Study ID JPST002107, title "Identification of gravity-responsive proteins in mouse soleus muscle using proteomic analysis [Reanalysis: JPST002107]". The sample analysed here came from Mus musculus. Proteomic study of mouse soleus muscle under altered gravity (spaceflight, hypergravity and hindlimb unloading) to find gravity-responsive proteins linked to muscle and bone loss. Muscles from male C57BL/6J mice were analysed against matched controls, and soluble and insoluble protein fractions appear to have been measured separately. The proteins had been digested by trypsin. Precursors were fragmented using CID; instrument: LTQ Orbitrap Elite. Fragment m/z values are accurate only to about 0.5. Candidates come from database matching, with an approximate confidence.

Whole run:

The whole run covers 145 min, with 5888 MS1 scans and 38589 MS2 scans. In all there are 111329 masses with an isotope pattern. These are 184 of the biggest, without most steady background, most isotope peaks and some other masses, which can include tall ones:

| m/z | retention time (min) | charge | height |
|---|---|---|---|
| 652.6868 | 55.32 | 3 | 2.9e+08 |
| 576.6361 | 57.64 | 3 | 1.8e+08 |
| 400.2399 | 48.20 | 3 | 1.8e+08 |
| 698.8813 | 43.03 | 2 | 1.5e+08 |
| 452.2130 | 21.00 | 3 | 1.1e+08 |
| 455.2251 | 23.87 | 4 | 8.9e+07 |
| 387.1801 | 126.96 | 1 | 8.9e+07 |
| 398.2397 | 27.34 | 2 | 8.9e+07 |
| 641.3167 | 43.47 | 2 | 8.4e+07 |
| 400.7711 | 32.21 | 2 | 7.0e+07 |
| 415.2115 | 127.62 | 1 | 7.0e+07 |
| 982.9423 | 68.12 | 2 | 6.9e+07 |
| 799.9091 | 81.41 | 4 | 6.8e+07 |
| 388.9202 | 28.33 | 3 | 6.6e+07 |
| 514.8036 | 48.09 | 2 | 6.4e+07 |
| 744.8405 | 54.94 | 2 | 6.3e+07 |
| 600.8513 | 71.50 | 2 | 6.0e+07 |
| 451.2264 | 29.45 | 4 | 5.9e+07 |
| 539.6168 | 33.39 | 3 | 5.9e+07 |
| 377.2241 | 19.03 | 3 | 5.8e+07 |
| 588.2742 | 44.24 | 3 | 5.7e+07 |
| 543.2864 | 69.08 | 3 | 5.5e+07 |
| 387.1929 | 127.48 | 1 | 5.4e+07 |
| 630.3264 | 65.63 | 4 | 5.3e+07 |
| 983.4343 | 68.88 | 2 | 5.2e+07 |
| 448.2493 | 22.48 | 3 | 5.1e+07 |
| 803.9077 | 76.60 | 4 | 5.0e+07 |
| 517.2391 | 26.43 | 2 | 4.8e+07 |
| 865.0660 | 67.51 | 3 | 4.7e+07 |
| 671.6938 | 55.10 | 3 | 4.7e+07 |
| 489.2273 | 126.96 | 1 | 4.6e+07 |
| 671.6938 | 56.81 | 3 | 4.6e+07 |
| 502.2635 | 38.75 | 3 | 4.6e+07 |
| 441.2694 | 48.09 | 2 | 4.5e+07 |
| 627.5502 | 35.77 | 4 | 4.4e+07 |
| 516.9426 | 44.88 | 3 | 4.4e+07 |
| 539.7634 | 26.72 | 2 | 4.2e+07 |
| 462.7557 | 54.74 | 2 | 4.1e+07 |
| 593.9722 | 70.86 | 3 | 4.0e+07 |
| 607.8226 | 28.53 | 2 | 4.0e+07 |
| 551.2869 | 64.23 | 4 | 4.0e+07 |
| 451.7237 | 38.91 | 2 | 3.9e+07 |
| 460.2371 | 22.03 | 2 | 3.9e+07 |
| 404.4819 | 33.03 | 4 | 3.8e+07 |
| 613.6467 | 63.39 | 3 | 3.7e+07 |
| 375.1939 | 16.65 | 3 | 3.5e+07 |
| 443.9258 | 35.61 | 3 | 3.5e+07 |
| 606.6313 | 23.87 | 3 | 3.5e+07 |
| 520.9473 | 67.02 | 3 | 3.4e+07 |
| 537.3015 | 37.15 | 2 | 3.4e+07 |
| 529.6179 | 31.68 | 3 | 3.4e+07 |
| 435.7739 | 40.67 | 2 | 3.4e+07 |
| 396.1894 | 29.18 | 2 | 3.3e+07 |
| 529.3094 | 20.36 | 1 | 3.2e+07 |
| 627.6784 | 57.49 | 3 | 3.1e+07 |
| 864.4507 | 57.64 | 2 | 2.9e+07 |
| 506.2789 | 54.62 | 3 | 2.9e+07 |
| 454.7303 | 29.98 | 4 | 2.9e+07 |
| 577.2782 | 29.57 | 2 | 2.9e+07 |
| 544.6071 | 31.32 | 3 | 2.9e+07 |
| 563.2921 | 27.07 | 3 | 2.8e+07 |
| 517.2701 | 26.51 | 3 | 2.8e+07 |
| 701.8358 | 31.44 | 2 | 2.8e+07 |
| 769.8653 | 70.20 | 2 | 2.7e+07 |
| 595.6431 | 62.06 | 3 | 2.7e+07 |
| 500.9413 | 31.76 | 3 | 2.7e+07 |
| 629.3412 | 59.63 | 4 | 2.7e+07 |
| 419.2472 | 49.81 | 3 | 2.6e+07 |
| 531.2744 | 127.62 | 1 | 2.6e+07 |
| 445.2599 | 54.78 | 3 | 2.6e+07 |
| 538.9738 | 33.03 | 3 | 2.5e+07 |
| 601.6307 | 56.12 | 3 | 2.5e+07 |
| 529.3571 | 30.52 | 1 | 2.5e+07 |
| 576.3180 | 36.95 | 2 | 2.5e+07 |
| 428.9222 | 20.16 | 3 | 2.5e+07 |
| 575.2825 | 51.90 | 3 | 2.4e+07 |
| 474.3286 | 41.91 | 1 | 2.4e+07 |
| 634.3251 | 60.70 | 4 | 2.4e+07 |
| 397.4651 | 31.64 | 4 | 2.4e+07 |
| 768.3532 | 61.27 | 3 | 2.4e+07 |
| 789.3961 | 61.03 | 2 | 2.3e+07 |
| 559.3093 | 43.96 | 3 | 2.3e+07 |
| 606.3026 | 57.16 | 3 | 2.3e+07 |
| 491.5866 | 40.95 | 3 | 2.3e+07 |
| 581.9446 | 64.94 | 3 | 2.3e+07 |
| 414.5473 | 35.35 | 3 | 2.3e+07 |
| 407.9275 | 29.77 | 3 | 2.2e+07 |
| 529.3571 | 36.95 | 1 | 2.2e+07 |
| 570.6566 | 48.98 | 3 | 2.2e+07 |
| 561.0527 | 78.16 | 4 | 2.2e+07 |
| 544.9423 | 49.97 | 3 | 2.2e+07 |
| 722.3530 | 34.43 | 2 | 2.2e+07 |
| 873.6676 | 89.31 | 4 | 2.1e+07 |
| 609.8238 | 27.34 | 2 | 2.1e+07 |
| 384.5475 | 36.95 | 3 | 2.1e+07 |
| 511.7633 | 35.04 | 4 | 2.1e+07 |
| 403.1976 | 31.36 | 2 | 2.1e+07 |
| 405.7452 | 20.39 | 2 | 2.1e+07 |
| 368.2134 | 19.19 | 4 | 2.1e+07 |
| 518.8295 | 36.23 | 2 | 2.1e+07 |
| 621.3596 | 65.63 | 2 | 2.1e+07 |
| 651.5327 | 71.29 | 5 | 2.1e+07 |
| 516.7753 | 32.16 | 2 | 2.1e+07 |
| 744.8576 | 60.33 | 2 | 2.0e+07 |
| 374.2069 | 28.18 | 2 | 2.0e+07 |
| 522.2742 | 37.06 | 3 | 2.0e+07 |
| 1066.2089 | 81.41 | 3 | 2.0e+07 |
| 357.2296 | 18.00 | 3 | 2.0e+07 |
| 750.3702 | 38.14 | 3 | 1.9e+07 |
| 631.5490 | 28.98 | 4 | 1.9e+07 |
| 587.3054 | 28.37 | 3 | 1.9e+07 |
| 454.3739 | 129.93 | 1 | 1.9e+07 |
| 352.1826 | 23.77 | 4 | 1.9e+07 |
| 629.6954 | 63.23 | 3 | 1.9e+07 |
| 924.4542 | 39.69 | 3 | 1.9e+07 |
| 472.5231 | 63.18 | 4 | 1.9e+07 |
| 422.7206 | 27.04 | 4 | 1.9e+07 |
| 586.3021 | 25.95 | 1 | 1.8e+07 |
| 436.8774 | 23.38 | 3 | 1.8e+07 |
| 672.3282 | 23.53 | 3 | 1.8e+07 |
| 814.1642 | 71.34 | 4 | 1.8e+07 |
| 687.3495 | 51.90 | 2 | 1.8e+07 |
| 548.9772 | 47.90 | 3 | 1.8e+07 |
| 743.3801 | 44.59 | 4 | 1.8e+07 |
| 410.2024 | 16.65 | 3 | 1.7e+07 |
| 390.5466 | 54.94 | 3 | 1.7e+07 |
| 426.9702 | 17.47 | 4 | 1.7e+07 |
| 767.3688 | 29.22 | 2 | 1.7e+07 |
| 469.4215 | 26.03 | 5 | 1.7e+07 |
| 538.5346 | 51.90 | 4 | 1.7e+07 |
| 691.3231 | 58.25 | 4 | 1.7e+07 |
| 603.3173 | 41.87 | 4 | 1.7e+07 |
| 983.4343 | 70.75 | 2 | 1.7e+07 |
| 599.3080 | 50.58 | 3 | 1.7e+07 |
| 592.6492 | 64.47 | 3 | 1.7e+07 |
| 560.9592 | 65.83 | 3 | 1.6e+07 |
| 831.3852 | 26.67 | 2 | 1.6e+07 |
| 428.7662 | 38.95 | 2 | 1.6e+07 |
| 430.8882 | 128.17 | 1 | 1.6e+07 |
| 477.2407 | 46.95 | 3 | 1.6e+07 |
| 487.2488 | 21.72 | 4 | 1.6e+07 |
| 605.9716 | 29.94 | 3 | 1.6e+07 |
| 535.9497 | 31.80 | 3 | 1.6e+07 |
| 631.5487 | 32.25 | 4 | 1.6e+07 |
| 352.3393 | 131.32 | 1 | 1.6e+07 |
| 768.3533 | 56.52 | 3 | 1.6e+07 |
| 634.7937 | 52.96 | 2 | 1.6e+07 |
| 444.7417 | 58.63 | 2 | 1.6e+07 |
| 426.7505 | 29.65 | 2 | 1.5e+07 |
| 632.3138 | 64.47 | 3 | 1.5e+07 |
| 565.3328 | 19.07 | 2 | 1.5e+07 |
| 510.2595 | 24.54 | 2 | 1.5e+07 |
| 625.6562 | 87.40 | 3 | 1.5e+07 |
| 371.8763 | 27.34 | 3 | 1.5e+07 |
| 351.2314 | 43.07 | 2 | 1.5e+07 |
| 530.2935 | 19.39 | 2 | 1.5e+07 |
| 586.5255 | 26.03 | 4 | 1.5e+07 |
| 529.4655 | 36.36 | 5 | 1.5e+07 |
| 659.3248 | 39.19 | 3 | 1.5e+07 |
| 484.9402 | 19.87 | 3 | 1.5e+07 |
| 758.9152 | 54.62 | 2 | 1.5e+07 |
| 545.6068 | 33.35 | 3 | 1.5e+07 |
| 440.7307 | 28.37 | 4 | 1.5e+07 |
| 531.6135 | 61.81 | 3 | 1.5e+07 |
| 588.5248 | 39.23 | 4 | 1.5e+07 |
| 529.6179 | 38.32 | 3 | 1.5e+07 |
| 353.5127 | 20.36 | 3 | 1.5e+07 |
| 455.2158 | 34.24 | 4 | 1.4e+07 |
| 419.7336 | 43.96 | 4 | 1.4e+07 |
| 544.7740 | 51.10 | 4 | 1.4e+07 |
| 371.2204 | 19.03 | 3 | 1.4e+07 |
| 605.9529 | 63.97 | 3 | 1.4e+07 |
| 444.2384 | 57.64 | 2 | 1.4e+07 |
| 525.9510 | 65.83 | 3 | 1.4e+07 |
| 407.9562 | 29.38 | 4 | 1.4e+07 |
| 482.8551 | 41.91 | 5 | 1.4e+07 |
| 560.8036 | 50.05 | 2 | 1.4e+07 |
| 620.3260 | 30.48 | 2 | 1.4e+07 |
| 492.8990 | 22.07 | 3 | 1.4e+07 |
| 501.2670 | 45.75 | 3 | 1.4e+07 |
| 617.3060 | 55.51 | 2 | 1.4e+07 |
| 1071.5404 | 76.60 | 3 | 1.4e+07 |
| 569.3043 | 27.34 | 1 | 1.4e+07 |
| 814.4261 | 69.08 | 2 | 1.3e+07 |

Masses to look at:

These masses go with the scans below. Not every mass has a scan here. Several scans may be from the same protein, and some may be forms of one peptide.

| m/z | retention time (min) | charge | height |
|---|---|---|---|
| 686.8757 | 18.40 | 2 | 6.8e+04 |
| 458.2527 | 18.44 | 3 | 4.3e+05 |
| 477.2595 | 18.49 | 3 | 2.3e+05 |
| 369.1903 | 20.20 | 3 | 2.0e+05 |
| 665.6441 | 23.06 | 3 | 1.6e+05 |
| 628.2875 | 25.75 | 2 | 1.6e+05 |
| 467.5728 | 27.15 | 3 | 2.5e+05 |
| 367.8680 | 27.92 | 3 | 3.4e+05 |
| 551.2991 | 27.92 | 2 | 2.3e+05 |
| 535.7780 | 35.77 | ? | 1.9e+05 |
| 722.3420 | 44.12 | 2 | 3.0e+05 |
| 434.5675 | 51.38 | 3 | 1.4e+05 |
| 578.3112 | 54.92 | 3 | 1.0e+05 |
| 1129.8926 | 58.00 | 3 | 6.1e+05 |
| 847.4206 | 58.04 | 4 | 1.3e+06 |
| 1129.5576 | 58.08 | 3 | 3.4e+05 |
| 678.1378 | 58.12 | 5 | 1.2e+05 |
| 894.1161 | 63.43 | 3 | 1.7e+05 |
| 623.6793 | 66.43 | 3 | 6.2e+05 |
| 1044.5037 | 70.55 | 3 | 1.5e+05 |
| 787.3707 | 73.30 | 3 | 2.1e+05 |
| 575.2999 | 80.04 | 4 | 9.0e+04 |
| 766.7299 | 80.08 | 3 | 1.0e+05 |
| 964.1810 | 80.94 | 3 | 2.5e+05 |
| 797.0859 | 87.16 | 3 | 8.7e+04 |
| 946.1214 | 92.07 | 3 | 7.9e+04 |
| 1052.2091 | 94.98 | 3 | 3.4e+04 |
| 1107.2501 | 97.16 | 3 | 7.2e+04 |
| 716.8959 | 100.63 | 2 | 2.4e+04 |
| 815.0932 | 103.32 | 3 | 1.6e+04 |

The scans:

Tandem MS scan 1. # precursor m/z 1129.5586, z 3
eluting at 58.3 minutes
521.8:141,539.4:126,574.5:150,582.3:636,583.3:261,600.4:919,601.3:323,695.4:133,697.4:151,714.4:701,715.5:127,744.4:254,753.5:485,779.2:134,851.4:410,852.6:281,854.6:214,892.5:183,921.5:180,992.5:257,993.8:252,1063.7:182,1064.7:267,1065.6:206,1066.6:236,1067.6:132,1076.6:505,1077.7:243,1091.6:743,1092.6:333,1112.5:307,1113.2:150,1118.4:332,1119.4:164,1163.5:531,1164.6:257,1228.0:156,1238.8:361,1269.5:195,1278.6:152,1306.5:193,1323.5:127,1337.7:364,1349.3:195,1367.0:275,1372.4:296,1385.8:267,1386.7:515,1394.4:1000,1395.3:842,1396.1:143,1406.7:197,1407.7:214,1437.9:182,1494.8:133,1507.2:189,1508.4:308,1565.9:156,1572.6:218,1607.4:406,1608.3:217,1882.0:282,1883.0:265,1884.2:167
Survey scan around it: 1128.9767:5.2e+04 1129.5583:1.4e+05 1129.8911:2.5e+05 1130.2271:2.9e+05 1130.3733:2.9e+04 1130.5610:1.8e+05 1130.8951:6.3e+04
Identified fragments: {"582.3": "y10^2 or y5-H2O", "600.4": "y5", "601.3": "y5+i", "697.4": "y6-NH3", "714.4": "y6", "715.5": "y6+i", "753.5": "y13^2", "851.4": "y7", "852.6": "y7+i", "854.6": "y15^2", "921.5": "b9", "992.5": "b10", "1063.7": "a11", "1076.6": "y9", "1077.7": "y9+i", "1091.6": "b11", "1092.6": "b11+i", "1112.5": "b21^2", "1163.5": "y10", "1164.6": "y10+i", "1238.8": "b12", "1269.5": "y23^2", "1278.6": "y11", "1367.0": "b13", "1394.4": "b26^2", "1406.7": "y12", "1407.7": "y12+i", "1437.9": "b14", "1507.2": "b28^2", "1565.9": "b15", "1882.0": "b18", "1883.0": "b18+i"}
Interpretation: RLLGPQNAAAVFQAQNSDVQDSPQHNPEQAR (very strong, 99%)
Protein: Myotilin (Myot, Q9JIF9)

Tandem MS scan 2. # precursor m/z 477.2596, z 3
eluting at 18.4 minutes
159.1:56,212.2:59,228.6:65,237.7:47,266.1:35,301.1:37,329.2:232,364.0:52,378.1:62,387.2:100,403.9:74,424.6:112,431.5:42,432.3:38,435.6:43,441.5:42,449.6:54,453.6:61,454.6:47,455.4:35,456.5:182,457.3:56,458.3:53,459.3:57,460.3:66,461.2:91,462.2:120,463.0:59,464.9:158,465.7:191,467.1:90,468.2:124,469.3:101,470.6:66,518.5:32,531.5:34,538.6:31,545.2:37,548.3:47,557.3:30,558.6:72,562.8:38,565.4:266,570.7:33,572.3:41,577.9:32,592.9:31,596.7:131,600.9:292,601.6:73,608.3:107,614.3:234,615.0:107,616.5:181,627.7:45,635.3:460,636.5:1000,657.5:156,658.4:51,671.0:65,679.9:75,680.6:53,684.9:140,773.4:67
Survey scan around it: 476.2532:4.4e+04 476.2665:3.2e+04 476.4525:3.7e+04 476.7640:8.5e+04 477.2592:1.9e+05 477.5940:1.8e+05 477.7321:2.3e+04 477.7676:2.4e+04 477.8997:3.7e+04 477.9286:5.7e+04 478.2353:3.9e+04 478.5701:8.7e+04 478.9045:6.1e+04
Identified fragments: {"159.1": "b2", "301.1": "b4", "329.2": "y6^2", "387.2": "b8^2", "424.6": "y12^3", "461.2": "y4", "557.3": "b6", "565.4": "y10^2", "600.9": "y11^2", "636.5": "y12^2", "657.5": "y6", "658.4": "y6+i", "679.9": "y13^2", "773.4": "b8"}
Interpretation: ASAAAK(+57.02)SEPVSVQK (weak, 60%); alternatively ASAAAKSE(+57.02)PVSVQK (very weak, 10%)
Protein: PDZ and LIM domain 5 (Pdlim5, Q9CRA2), if the peptide is right

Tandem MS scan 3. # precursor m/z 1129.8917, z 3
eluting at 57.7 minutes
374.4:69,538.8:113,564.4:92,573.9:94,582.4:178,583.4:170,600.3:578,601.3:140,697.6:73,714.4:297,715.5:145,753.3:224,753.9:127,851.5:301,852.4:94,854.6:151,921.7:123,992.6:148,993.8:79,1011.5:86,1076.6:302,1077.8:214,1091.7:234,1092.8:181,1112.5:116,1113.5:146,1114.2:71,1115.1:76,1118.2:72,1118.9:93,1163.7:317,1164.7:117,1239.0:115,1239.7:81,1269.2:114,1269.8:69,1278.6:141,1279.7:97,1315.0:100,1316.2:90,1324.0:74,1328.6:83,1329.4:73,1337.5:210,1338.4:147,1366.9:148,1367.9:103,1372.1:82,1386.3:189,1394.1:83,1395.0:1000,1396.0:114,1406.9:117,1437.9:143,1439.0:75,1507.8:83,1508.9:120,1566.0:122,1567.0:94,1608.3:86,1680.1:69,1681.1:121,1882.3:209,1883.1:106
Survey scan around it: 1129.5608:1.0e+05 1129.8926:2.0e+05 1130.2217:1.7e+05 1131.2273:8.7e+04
Identified fragments: {"374.4": "y3", "538.8": "y9^2", "582.4": "y5-H2O or y10^2", "600.3": "y5", "601.3": "y5+i", "714.4": "y6", "715.5": "y6+i", "851.5": "y7", "852.4": "y7+i", "854.6": "y15^2", "921.7": "b9", "992.6": "b10", "1076.6": "y9", "1077.8": "y9+i", "1091.7": "b11", "1092.8": "b11+i", "1112.5": "b21^2", "1163.7": "y10", "1164.7": "y10+i", "1278.6": "y11", "1279.7": "y11+i", "1337.5": "b25^2", "1366.9": "b13", "1367.9": "b13+i", "1394.1": "b26^2", "1437.9": "b14", "1439.0": "b14+i", "1566.0": "b15", "1567.0": "b15+i", "1680.1": "b16"}
Interpretation: RLLGPQNAAAVFQAQNSDVQDSPQHNPEQAR isolated at M+1 (weak, 50%); alternatively RLLGPQNAAAVFQAQN(+0.98)SDVQDSPQHNPEQAR (very weak, 30%); alternatively RLLGPQNAAAVFQAQ(+0.98)NSDVQDSPQHNPEQAR (very weak, 5%)
Protein: Myotilin (Myot, Q9JIF9)

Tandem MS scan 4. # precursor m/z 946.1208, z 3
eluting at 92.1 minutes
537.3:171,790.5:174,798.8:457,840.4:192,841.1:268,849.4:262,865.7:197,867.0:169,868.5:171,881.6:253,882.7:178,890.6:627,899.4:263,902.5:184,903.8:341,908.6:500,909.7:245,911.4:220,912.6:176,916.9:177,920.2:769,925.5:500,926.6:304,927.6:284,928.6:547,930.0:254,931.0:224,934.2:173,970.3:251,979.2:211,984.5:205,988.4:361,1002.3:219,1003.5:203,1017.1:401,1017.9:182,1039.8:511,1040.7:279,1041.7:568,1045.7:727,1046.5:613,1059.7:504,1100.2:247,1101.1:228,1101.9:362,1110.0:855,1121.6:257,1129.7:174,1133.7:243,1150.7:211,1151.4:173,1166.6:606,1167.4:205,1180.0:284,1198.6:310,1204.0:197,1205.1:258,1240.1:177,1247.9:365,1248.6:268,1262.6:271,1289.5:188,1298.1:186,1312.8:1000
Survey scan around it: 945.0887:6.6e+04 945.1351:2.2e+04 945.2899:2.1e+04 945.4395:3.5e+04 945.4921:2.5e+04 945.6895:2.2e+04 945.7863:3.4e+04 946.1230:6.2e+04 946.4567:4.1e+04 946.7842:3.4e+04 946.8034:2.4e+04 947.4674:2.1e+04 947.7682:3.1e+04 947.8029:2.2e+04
Identified fragments: {"537.3": "y5", "798.8": "y7 or y14^2", "868.5": "b7", "899.4": "b15^2", "1039.8": "y9", "1040.7": "y9+i", "1180.0": "y20^2"}
Interpretation: SINYC(+57.02)ETPKFQLDTVLQNFSSDTK isolated at M+1 (very weak, 35%); alternatively SINYC(+57.02)ETPKFQ(+0.98)LDTVLQNFSSDTK (very weak, 15%)
Protein: Nebulin (Neb, A0A571BF46), if the peptide is right

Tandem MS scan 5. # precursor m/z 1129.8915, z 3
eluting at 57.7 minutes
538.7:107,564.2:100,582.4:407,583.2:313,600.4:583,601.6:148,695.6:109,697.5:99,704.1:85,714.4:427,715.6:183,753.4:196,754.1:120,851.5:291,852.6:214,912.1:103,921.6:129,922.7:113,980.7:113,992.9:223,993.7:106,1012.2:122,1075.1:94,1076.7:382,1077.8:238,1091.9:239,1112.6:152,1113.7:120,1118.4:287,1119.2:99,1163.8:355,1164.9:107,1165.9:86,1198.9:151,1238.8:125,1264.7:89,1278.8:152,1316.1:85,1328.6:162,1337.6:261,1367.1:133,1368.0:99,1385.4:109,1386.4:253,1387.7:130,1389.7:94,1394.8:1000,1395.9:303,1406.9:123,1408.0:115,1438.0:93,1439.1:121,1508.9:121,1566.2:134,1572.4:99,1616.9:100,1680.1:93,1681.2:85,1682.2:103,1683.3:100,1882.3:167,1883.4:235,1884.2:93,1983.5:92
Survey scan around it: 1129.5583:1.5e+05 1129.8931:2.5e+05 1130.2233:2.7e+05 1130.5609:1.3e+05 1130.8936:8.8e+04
Identified fragments: {"582.4": "y10^2 or y5-H2O", "600.4": "y5", "601.6": "y5+i", "697.5": "y6-NH3", "704.1": "y12^2", "714.4": "y6", "715.6": "y6+i", "851.5": "y7", "921.6": "b9", "992.9": "b10", "1076.7": "y9", "1077.8": "y9+i", "1091.9": "b11", "1163.8": "y10", "1164.9": "y10+i", "1238.8": "b12", "1278.8": "y11", "1328.6": "b25-H2O^2", "1337.6": "b25^2", "1367.1": "b13", "1368.0": "b13+i", "1385.4": "b26-H2O^2", "1406.9": "y12", "1408.0": "y12+i", "1438.0": "b14", "1566.2": "b15", "1680.1": "b16", "1681.2": "b16+i", "1882.3": "b18", "1883.4": "b18+i"}
Interpretation: RLLGPQNAAAVFQAQNSDVQDSPQHNPEQAR isolated at M+1 (weak, 55%); alternatively RLLGPQNAAAVFQAQN(+0.98)SDVQDSPQHNPEQAR (very weak, 20%); alternatively RLLGPQNAAAVFQAQNSDVQ(+0.98)DSPQHNPEQAR (very weak, 5%)
Protein: Myotilin (Myot, Q9JIF9), if the peptide is right

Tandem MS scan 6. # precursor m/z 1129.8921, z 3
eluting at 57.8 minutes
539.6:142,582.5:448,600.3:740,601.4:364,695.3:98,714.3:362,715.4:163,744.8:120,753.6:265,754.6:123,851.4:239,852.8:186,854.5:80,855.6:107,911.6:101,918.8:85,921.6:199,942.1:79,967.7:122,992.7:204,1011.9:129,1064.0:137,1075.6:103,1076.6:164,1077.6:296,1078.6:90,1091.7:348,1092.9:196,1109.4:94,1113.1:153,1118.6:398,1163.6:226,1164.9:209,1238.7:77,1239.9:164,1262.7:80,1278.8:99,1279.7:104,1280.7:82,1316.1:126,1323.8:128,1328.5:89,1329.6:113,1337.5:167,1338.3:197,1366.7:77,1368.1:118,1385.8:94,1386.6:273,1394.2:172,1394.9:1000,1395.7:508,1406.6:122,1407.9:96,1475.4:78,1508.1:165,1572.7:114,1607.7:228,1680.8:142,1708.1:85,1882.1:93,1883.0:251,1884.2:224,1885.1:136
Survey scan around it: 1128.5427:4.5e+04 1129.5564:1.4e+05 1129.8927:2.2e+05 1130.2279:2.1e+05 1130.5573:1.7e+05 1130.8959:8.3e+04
Compared with scan 1, this peptide measures about 1.00 Da heavier. Recurring here: that scan's y6, y7, y9, y10, y11, y12, y13^2 and y15^2.
Identified fragments: {"582.5": "y10^2", "600.3": "y5", "601.4": "y5+i", "714.3": "y6", "715.4": "y6+i", "753.6": "y13^2", "851.4": "y7", "854.5": "y15^2", "921.6": "b9", "942.1": "b18^2", "992.7": "b10", "1011.9": "y18^2", "1075.6": "y19^2", "1076.6": "y9", "1091.7": "b11", "1113.1": "b21^2", "1163.6": "y10", "1238.7": "b12", "1278.8": "y11", "1366.7": "b13", "1385.8": "b26-H2O^2", "1394.9": "b26^2", "1406.6": "y12", "1508.1": "b28^2", "1680.8": "b16", "1883.0": "b18", "1884.2": "b18+i"}
Interpretation: RLLGPQNAAAVFQAQN(+0.98)SDVQDSPQHNPEQAR (moderate, 70%); alternatively RLLGPQNAAAVFQAQ(+0.98)NSDVQDSPQHNPEQAR (very weak, 15%)
Protein: Myotilin (Myot, Q9JIF9), if the peptide is right

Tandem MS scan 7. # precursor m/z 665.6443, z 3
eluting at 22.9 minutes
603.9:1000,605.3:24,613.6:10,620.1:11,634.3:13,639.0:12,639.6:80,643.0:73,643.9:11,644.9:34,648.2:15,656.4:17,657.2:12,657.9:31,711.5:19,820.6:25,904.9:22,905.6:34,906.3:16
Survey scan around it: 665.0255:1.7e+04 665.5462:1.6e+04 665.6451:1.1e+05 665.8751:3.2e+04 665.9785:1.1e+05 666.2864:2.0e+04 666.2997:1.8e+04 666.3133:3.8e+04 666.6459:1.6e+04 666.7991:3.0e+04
Identified fragments: no assignments
Interpretation: no confident match

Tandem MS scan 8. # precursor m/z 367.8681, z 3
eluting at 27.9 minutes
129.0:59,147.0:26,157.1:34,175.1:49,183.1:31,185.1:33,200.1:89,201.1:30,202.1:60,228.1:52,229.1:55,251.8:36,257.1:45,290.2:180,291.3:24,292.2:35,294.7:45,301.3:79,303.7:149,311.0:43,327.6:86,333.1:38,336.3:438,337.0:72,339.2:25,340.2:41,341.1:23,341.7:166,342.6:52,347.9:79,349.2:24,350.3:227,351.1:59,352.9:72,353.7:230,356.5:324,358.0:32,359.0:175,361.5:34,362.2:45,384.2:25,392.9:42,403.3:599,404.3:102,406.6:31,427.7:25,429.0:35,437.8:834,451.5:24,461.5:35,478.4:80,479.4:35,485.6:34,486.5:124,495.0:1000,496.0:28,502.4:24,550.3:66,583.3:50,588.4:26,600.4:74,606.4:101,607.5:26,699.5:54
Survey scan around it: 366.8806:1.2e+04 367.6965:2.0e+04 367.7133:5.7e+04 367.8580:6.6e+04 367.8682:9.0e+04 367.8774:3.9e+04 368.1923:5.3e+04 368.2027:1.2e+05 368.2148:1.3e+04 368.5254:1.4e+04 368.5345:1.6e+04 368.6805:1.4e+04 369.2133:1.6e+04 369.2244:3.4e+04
Identified fragments: {"175.1": "y1", "229.1": "b2", "290.2": "y2", "350.3": "b6^2", "403.3": "y3", "404.3": "y3+i", "495.0": "y8^2", "502.4": "y4", "600.4": "b5", "699.5": "b6"}
Interpretation: LDKENVLDR (very strong, 99%)
Protein: Tropomyosin alpha-3 chain (Tpm3, P21107)

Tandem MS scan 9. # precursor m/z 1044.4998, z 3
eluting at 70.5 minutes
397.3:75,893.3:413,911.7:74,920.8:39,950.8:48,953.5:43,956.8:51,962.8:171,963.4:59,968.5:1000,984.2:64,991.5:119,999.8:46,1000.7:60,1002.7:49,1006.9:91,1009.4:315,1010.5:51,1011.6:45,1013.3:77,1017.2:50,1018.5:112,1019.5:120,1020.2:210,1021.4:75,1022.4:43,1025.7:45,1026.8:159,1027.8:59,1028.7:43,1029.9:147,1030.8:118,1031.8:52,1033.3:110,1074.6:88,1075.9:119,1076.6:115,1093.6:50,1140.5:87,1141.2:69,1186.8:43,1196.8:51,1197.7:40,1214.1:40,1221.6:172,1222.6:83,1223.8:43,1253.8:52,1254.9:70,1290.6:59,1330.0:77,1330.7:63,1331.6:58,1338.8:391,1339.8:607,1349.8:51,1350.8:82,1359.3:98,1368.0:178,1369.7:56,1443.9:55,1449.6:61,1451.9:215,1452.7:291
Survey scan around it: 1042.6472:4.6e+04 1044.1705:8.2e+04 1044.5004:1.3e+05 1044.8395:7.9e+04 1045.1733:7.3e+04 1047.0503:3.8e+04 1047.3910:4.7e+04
Identified fragments: {"397.3": "y3", "893.3": "y22^3", "963.4": "b8-NH3", "968.5": "y24^3", "991.5": "y16^2", "1020.2": "y17^2", "1029.9": "b17^2", "1074.6": "y9", "1093.6": "b9", "1140.5": "y19^2", "1221.6": "y10", "1222.6": "y10+i", "1290.6": "y21^2", "1338.8": "y22^2", "1349.8": "y11", "1359.3": "b23-H2O^2", "1368.0": "b23^2", "1449.6": "b24^2", "1452.7": "y24^2"}
Interpretation: NNPEPWNKLGPN(+0.98)EQYKFYSVNVDYSK (moderate, 65%); alternatively NNPEPWNKLGPNEQ(+0.98)YKFYSVNVDYSK (very weak, 25%)
Protein: Cytochrome c oxidase subunit NDUFA4 (Ndufa4, Q62425)

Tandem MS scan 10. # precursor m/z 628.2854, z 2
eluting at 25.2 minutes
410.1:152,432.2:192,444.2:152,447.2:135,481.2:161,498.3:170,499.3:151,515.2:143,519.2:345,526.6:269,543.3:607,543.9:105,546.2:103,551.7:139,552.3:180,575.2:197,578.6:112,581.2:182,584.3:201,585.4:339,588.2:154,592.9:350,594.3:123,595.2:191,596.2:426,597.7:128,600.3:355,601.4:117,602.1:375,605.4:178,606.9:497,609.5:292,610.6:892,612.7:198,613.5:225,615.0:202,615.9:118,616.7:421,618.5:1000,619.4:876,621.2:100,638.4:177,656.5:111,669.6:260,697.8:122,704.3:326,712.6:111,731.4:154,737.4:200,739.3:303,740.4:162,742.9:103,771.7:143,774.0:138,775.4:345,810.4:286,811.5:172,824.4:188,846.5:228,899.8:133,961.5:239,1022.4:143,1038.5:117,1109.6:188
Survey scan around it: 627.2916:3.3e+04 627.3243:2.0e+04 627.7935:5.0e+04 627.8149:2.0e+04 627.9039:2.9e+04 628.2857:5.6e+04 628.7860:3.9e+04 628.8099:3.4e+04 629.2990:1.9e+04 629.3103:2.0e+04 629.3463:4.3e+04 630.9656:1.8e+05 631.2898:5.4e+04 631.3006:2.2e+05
Identified fragments: {"410.1": "b3", "432.2": "y4", "481.2": "b4", "519.2": "y5", "552.3": "b5", "704.3": "y6", "737.4": "b6", "775.4": "y7", "824.4": "b7", "846.5": "y8", "961.5": "y9", "1022.4": "b9", "1109.6": "b10"}
Interpretation: M(+15.99)FDAAK(+57.02)SPTSQ (strong, 90%)
Protein: Troponin I, slow skeletal muscle (Tnni1, Q9WUZ5)

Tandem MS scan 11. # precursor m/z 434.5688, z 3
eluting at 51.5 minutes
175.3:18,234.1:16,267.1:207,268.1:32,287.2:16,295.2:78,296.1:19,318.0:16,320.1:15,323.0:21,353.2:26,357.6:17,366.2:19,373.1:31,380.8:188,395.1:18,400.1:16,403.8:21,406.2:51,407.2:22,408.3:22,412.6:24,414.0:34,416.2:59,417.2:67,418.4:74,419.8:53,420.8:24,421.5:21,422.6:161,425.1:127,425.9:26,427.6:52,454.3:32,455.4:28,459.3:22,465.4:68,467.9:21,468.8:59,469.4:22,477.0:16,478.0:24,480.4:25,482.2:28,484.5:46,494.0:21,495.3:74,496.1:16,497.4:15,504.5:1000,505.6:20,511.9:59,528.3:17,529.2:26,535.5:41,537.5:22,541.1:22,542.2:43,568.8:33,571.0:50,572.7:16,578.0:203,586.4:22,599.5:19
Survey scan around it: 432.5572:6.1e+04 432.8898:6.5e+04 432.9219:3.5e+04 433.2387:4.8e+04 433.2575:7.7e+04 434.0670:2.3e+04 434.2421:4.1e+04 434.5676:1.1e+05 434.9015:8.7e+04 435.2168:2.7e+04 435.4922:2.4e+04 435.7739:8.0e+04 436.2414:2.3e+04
Identified fragments: {"267.1": "a2", "295.2": "b2", "504.5": "y9^2", "578.0": "y10^2"}
Interpretation: FFATFDK(+57.02)AVAK (very weak, 25%)
Protein: Calsequestrin-2 (Casq2, O09161), if the peptide is right

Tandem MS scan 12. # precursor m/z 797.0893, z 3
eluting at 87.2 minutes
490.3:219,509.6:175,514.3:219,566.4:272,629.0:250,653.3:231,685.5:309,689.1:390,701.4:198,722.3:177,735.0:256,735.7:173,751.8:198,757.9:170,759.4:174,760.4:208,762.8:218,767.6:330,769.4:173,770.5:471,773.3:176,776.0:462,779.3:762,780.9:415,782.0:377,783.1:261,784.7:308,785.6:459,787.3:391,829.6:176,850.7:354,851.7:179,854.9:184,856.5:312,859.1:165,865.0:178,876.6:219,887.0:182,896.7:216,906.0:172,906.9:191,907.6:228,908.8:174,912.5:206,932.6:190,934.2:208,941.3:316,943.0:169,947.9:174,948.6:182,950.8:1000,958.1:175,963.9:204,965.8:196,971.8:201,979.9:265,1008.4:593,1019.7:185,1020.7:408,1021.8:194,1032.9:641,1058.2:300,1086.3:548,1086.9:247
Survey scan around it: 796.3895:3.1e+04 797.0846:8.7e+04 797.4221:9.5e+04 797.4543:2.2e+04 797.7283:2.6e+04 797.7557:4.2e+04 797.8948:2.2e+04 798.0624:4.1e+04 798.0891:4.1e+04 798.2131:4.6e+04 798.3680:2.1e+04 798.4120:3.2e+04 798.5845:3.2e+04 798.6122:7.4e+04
Identified fragments: {"490.3": "b5", "629.0": "b11^2", "685.5": "b12^2", "735.7": "y7", "770.5": "b14^2", "850.7": "y8", "851.7": "y8+i", "941.3": "b17^2", "950.8": "y17^2", "1008.4": "y18^2", "1020.7": "y10", "1021.8": "y10+i", "1086.3": "y20^2"}
Interpretation: AM(+15.99)GVDPQQK(+57.02)VELGIDLLAYGAK (weak, 45%); alternatively AM(+15.99)GVDPQQKVE(+57.02)LGIDLLAYGAK (very weak, 20%)
Protein: Myozenin-1 (Myoz1, Q9JK37), if the peptide is right

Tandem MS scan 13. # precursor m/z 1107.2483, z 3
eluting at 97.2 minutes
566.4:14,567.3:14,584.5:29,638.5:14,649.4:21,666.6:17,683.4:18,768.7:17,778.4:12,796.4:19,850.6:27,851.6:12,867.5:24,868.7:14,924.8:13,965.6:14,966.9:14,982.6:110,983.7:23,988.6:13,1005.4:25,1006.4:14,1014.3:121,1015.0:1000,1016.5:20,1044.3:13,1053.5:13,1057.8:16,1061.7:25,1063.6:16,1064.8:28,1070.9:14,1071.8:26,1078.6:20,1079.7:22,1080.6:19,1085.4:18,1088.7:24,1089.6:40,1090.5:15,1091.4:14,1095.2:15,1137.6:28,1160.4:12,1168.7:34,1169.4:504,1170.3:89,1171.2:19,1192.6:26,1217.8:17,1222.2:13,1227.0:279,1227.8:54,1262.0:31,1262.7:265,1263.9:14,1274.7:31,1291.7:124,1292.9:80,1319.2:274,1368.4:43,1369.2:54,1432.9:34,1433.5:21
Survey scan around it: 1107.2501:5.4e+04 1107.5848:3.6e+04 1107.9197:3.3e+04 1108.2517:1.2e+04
Identified fragments: {"584.5": "b5", "850.6": "b8-NH3", "851.6": "b8-NH3+i", "867.5": "b8", "982.6": "b9", "983.7": "b9+i", "1015.0": "y17^2", "1061.7": "b10-H2O", "1064.8": "y18^2", "1079.7": "b10", "1080.6": "b10+i", "1169.4": "y20^2", "1192.6": "b11", "1227.0": "y21^2", "1262.7": "y22^2", "1274.7": "b12-NH3", "1291.7": "b12", "1292.9": "b12+i", "1319.2": "y23^2", "1433.5": "y25^2"}
Interpretation: LVNQEVLADPLVPPQ(+0.98)LTIKDFYM(+15.99)TDSISR (moderate, 65%); alternatively LVNQEVLADPLVPPQLTIKDFYM(+15.99)TDSISR isolated at M+1 (very weak, 5%); alternatively LVNQEVLADPLVPP(+15.99)Q(+0.98)LTIKDFYMTDSISR (very weak, 5%)
Protein: NADH-ubiquinone oxidoreductase 75 kDa subunit, mitochondrial (Ndufs1, Q91VD9), if the peptide is right

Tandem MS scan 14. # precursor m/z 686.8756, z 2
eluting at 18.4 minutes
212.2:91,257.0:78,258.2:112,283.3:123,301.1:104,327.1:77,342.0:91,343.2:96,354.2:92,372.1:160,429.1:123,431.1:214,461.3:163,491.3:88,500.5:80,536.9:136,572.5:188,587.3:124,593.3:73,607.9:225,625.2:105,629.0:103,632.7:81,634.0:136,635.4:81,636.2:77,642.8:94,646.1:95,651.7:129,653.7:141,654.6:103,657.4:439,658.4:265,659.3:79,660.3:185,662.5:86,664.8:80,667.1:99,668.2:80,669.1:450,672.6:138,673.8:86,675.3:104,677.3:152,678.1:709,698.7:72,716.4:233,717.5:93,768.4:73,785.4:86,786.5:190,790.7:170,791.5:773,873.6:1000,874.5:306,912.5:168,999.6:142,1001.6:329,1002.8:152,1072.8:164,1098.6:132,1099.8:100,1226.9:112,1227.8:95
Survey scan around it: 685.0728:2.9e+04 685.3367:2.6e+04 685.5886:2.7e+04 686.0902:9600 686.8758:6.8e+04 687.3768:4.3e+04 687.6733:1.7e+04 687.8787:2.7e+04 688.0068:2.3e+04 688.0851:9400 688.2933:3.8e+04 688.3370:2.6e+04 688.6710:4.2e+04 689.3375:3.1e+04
Identified fragments: {"212.2": "b3-H2O", "258.2": "y2-NH3", "301.1": "b4", "354.2": "b5-H2O", "372.1": "b5", "461.3": "y4", "536.9": "y10^2", "572.5": "y11^2", "587.3": "b7", "607.9": "y12^2", "657.4": "y6", "678.1": "prec-H2O^2", "716.4": "b8", "717.5": "b8+i", "768.4": "y7-H2O", "786.5": "y7", "873.6": "y8", "874.5": "y8+i", "912.5": "b10", "999.6": "b11", "1001.6": "y9", "1002.8": "y9+i", "1072.8": "y10", "1098.6": "b12", "1099.8": "b12+i"}
Interpretation: ASAAAKSEPVSVQK (very strong, 99%)
Protein: PDZ and LIM domain 5 (Pdlim5, Q9CRA2)

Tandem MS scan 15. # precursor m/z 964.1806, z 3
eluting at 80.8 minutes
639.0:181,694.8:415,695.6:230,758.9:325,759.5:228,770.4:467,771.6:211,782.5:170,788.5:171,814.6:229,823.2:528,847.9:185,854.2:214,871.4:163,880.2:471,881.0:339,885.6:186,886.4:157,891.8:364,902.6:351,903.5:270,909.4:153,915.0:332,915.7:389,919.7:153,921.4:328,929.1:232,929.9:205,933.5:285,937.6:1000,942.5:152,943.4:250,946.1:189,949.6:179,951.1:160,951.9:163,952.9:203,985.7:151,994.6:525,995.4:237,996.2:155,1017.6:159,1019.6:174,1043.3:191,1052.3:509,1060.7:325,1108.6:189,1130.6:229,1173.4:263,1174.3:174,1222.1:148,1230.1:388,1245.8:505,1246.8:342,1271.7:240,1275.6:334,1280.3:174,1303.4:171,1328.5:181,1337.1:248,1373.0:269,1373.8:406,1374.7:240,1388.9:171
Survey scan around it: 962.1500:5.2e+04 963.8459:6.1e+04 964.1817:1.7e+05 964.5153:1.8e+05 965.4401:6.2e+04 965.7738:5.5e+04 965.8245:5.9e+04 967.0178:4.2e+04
Identified fragments: {"694.8": "b13^2", "770.4": "b7-H2O", "788.5": "b7", "891.8": "b25^3", "943.4": "y18^2", "1052.3": "y20^2", "1108.6": "y21^2", "1230.1": "b23^2", "1271.7": "b12-H2O or b24-H2O^2", "1337.1": "b25^2", "1373.0": "b26^2 or y26-H2O^2", "1388.9": "b13"}
Interpretation: KLGESC(+57.02)IFAPAN(+0.98)VTSEKEIQAALTLAK (very weak, 25%); alternatively KLGESC(+57.02)IFAPANVTSEKEIQ(+0.98)AALTLAK (very weak, 10%)
Protein: 3-hydroxyacyl-CoA dehydrogenase type-2 (Hsd17b10, A2AFQ2), if the peptide is right

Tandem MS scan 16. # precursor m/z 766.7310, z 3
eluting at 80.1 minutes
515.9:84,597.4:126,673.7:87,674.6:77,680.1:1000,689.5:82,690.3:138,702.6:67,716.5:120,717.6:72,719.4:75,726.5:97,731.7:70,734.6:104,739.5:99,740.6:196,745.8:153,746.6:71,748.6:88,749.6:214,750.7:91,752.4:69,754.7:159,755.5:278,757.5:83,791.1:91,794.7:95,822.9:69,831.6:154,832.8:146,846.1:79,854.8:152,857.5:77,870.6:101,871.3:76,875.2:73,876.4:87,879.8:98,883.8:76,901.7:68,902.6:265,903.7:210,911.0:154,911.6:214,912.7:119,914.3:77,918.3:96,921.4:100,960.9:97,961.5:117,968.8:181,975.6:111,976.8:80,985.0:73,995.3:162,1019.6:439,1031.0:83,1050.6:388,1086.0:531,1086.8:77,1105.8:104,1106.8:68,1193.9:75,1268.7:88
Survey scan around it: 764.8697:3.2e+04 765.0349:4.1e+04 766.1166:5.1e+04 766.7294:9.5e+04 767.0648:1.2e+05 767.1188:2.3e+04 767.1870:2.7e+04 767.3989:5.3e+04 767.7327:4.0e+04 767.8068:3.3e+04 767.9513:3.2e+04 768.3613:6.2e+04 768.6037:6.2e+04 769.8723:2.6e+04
Identified fragments: {"515.9": "y8^2", "597.4": "y9^2", "689.5": "y11^2", "716.5": "y5", "717.6": "y5+i", "719.4": "b6", "734.6": "b13^2", "831.6": "y6", "854.8": "y14^2", "902.6": "y7", "911.0": "y15^2", "921.4": "b8", "968.8": "y16^2", "1086.0": "y18^2", "1105.8": "b10", "1106.8": "b10+i", "1193.9": "y9", "1268.7": "b11"}
Interpretation: KAYDLQSDAIYKADLEWLR (very strong, 99%)
Protein: Nebulin (Neb, A0A571BF46)

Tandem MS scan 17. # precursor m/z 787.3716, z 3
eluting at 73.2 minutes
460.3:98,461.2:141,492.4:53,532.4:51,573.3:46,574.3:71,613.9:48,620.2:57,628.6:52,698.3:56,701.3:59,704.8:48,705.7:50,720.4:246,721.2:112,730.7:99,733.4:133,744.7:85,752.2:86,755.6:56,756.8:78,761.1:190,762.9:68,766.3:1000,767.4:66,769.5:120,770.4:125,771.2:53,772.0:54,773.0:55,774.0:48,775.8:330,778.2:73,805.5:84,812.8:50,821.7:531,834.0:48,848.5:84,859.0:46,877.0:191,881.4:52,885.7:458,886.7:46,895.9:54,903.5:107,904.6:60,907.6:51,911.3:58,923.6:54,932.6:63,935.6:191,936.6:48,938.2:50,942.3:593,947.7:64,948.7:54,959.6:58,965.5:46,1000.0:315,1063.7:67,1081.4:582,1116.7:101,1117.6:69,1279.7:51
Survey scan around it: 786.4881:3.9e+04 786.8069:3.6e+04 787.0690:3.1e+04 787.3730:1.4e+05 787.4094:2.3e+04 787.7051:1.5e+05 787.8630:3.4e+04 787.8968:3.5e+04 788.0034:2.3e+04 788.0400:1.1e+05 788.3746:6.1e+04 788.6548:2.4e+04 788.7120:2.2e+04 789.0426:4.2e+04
Identified fragments: {"460.3": "b4-H2O", "461.2": "b4-NH3 or b8^2", "492.4": "y3", "573.3": "b5-H2O", "574.3": "b5-NH3", "613.9": "y9^2", "620.2": "y4", "720.4": "y11^2", "733.4": "y5", "805.5": "b14-H2O^2", "821.7": "y13^2", "848.5": "y6", "885.7": "y14^2", "903.5": "b8-H2O", "904.6": "b8-H2O+i", "935.6": "y7", "936.6": "y7+i", "942.3": "y15^2", "1063.7": "y8", "1081.4": "y17^2", "1116.7": "y18^2"}
Interpretation: QAYDLQSDNVYKSDLQWMR (very strong, 99%)
Protein: Nebulin (Neb, A0A571BF46)

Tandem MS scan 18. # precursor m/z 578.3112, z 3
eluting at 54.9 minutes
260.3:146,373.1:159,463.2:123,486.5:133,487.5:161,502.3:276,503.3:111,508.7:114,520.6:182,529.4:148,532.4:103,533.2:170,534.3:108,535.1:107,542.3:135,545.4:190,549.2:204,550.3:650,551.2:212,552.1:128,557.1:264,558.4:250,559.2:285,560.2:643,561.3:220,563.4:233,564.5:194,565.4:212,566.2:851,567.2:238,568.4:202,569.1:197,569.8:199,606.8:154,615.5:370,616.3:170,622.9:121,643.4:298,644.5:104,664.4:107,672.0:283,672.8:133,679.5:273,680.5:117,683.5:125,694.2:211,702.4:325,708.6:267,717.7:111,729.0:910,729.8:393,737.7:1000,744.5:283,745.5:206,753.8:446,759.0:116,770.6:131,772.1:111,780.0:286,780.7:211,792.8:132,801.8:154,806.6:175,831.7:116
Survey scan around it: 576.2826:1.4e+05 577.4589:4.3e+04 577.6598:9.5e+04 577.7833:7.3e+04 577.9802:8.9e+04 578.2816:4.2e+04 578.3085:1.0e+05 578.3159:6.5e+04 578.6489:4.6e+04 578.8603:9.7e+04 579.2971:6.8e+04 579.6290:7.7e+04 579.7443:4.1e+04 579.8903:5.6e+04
Identified fragments: {"260.3": "b2", "502.3": "y4", "503.3": "y4+i", "550.3": "b9-H2O^2", "559.2": "b9^2", "615.5": "y10^2", "672.0": "y11^2", "737.7": "y12^2", "780.0": "b13^2"}
Interpretation: MQMLKLDKENVLDR (strong, 90%)
Protein: Tropomyosin alpha-3 chain (Tpm3, P21107)

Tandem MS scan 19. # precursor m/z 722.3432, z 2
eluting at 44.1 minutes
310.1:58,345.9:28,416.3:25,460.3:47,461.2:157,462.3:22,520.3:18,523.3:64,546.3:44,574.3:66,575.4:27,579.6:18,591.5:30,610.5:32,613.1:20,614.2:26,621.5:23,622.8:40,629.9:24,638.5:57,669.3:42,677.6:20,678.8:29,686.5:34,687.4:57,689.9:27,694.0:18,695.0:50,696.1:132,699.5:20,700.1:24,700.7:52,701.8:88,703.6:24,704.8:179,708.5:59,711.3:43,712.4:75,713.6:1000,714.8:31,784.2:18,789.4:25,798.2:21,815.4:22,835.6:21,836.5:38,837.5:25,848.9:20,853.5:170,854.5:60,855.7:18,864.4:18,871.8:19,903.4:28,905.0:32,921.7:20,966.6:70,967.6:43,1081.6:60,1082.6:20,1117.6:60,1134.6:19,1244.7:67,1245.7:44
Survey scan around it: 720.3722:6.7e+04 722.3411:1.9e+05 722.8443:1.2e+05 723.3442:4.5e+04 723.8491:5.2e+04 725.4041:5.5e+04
Identified fragments: {"310.1": "y2", "460.3": "b4-H2O", "461.2": "b4-NH3", "462.3": "b4-NH3+i", "523.3": "y4", "574.3": "b5-NH3", "575.4": "b5-NH3+i", "591.5": "b5", "621.5": "y5-NH3", "638.5": "y5", "708.5": "y6-NH3", "713.6": "prec-H2O^2", "789.4": "b7-NH3", "836.5": "y7-NH3", "837.5": "y7-NH3+i", "853.5": "y7", "854.5": "y7+i", "903.4": "b8-H2O", "966.6": "y8", "967.6": "y8+i", "1081.6": "y9", "1082.6": "y9+i", "1117.6": "b10-NH3", "1134.6": "b10", "1244.7": "y10", "1245.7": "y10+i"}
Interpretation: QAYDLQSDNVYK (very strong, 99%)
Protein: Nebulin (Neb, A0A571BF46)

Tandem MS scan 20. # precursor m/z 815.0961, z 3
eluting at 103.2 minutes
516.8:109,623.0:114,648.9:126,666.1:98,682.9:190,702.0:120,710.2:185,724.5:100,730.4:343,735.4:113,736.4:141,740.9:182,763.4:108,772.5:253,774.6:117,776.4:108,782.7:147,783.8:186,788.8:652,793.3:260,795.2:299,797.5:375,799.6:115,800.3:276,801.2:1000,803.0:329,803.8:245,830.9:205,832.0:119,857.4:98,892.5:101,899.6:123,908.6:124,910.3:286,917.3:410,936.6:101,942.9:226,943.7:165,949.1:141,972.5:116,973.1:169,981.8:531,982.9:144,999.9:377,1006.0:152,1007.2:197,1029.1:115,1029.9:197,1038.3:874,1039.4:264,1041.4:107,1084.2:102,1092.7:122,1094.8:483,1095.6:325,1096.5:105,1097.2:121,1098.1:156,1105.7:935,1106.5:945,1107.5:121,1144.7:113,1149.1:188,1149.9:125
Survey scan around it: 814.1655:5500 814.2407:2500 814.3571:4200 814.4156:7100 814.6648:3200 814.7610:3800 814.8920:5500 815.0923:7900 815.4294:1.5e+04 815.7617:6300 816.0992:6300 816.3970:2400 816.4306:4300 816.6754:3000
Identified fragments: {"516.8": "y13^3 or y9^2", "710.2": "y12^2", "730.4": "y19^3 or y7-NH3", "774.6": "y13^2", "830.9": "y14^2", "917.3": "y16^2", "949.1": "b16^2", "981.8": "y17^2", "1038.3": "y18^2", "1041.4": "b18^2", "1094.8": "y19^2", "1105.7": "b19^2", "1149.1": "b20^2"}
Interpretation: (+43.01)-LVIIEGDLERTEERAELAESK (moderate, 75%)
Protein: Tropomyosin alpha-3 chain (Tpm3, P21107), if the peptide is right

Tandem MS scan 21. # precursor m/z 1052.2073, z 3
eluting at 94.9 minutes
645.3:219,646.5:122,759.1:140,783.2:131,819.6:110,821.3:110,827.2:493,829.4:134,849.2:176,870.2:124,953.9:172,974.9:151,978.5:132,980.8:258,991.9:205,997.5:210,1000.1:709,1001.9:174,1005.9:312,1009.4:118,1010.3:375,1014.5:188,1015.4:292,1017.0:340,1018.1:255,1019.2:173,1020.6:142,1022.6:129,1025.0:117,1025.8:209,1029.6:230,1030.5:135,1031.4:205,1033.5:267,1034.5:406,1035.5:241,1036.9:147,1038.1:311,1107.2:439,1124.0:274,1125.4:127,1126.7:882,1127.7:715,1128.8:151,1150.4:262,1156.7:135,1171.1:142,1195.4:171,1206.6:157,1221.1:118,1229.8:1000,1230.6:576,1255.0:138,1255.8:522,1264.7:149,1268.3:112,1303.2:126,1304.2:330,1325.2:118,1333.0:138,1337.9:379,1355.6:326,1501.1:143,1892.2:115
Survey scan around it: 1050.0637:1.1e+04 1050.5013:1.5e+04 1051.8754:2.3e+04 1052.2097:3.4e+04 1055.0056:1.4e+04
Identified fragments: {"645.3": "y5", "829.4": "y7", "974.9": "y17^2", "1010.3": "y18^2", "1014.5": "b18^2", "1029.6": "y9", "1030.5": "y9+i", "1124.0": "y20^2", "1126.7": "y10", "1127.7": "y10+i", "1206.6": "b11", "1229.8": "y22^2", "1303.2": "y23^2", "1304.2": "b24^2"}
Interpretation: TNFDAFPDKVAIQLNDTHPSLAIPELMR isolated at M+1 (moderate, 80%)
Protein: Glycogen phosphorylase, muscle form (Pygm, Q9WUB3), if the peptide is right

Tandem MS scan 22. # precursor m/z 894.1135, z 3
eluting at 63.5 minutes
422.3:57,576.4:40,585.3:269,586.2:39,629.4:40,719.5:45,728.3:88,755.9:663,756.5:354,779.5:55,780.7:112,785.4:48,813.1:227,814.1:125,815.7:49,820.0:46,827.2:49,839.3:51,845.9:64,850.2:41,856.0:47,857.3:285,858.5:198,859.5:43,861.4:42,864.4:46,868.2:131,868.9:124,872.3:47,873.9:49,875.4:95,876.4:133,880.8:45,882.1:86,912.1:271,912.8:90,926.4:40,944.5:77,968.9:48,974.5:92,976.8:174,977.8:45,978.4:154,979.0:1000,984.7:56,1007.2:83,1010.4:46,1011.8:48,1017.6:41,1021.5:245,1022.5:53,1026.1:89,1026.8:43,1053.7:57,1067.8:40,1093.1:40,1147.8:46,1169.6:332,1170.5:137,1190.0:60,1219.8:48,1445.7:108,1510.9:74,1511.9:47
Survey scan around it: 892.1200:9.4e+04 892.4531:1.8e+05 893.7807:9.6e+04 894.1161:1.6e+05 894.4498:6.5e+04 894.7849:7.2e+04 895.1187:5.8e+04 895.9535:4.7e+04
Identified fragments: {"585.3": "y11^2", "755.9": "y14^2", "756.5": "b13^2", "785.4": "y7", "820.0": "y15^2", "868.9": "y16^2", "912.1": "y17^2", "976.8": "y18^2", "1026.1": "y19^2", "1169.6": "y11", "1510.9": "y14"}
Interpretation: (+43.01)-TEKEVVESPQPPFPGETPQSGLQR (very weak, 25%); alternatively TEK(+43.01)EVVESPQPPFPGETPQSGLQR (very weak, 15%)
Protein: SH3 and cysteine-rich domain-containing protein 3 (Stac3, Q8BZ71), if the peptide is right

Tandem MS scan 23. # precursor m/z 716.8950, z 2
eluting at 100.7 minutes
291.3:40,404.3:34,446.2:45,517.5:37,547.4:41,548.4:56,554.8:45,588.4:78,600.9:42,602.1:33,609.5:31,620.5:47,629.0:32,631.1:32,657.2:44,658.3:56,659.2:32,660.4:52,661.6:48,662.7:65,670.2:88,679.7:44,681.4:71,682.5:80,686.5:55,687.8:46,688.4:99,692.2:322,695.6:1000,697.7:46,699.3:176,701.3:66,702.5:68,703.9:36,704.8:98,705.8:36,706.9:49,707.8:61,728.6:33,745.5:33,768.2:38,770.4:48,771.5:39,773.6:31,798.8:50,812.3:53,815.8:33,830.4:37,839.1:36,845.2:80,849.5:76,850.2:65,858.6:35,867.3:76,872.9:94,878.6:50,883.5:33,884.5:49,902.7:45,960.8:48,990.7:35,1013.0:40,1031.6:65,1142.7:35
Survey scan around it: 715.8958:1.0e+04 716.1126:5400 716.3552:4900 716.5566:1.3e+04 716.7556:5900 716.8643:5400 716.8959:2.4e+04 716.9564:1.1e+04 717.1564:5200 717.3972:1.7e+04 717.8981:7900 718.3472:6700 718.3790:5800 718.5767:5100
Identified fragments: {"291.3": "y3", "404.3": "y4", "517.5": "y5", "588.4": "y6", "670.2": "b7-H2O", "688.4": "b7", "745.5": "y7", "858.6": "y8", "1142.7": "b11"}
Interpretation: VSADAMLR(+0.98)ALLGSK (weak, 40%)
Protein: Troponin I, slow skeletal muscle (Tnni1, Q9WUZ5), if the peptide is right

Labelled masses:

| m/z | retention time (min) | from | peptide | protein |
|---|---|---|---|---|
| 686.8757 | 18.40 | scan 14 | ASAAAKSEPVSVQK | Pdlim5 |
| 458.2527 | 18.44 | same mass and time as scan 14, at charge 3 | ASAAAKSEPVSVQK | Pdlim5 |
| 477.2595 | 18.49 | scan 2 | ASAAAK(+57.02)SEPVSVQK (uncertain) | Pdlim5, if the peptide is right |
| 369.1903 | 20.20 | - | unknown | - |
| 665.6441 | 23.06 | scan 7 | unknown | - |
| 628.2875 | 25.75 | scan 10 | M(+15.99)FDAAK(+57.02)SPTSQ | Tnni1 |
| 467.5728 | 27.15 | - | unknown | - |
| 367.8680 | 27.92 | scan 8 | LDKENVLDR | Tpm3 |
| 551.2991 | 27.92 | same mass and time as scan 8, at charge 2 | LDKENVLDR | Tpm3 |
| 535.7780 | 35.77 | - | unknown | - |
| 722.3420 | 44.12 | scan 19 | QAYDLQSDNVYK | Neb |
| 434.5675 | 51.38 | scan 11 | FFATFDK(+57.02)AVAK (only a guess) | Casq2, if the peptide is right |
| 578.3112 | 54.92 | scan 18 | MQMLKLDKENVLDR | Tpm3 |
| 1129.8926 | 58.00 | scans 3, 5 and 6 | RLLGPQNAAAVFQAQN(+0.98)SDVQDSPQHNPEQAR (uncertain) | Myot, if the peptide is right |
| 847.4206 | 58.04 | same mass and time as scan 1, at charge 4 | RLLGPQNAAAVFQAQNSDVQDSPQHNPEQAR | Myot |
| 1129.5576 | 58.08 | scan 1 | RLLGPQNAAAVFQAQNSDVQDSPQHNPEQAR | Myot |
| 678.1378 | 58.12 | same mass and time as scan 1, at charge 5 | RLLGPQNAAAVFQAQNSDVQDSPQHNPEQAR | Myot |
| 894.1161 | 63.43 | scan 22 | (+43.01)-TEKEVVESPQPPFPGETPQSGLQR (only a guess) | Stac3, if the peptide is right |
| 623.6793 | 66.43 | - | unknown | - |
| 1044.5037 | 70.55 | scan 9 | NNPEPWNKLGPN(+0.98)EQYKFYSVNVDYSK (site uncertain) | Ndufa4 |
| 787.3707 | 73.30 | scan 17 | QAYDLQSDNVYKSDLQWMR | Neb |
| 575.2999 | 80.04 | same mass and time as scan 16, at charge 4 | KAYDLQSDAIYKADLEWLR | Neb |
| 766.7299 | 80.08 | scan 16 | KAYDLQSDAIYKADLEWLR | Neb |
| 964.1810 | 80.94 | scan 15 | KLGESC(+57.02)IFAPAN(+0.98)VTSEKEIQAALTLAK (only a guess) | Hsd17b10, if the peptide is right |
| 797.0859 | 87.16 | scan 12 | AM(+15.99)GVDPQQK(+57.02)VELGIDLLAYGAK (only a guess) | Myoz1, if the peptide is right |
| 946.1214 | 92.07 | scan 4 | SINYC(+57.02)ETPKFQLDTVLQNFSSDTK isolated at M+1 (only a guess) | Neb, if the peptide is right |
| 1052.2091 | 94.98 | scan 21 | TNFDAFPDKVAIQLNDTHPSLAIPELMR isolated at M+1 (uncertain) | Pygm, if the peptide is right |
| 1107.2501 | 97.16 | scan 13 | LVNQEVLADPLVPPQ(+0.98)LTIKDFYM(+15.99)TDSISR (uncertain) | Ndufs1, if the peptide is right |
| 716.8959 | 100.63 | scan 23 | VSADAMLR(+0.98)ALLGSK (only a guess) | Tnni1, if the peptide is right |
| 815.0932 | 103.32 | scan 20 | (+43.01)-LVIIEGDLERTEERAELAESK (uncertain) | Tpm3, if the peptide is right |

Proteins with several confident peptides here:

- Scans 8 and 18: 2 peptides of Tropomyosin alpha-3 chain (Tpm3, P21107). These scans cover residues 9-22 of its 285 residues. Scan 20 may belong here too.
- Scans 16, 17 and 19: 3 peptides of Nebulin (Neb, A0A571BF46). These scans cover residues 2640-2651, 3126-3144 and 4584-4602 of its 7488 residues. Scan 4 may belong here too.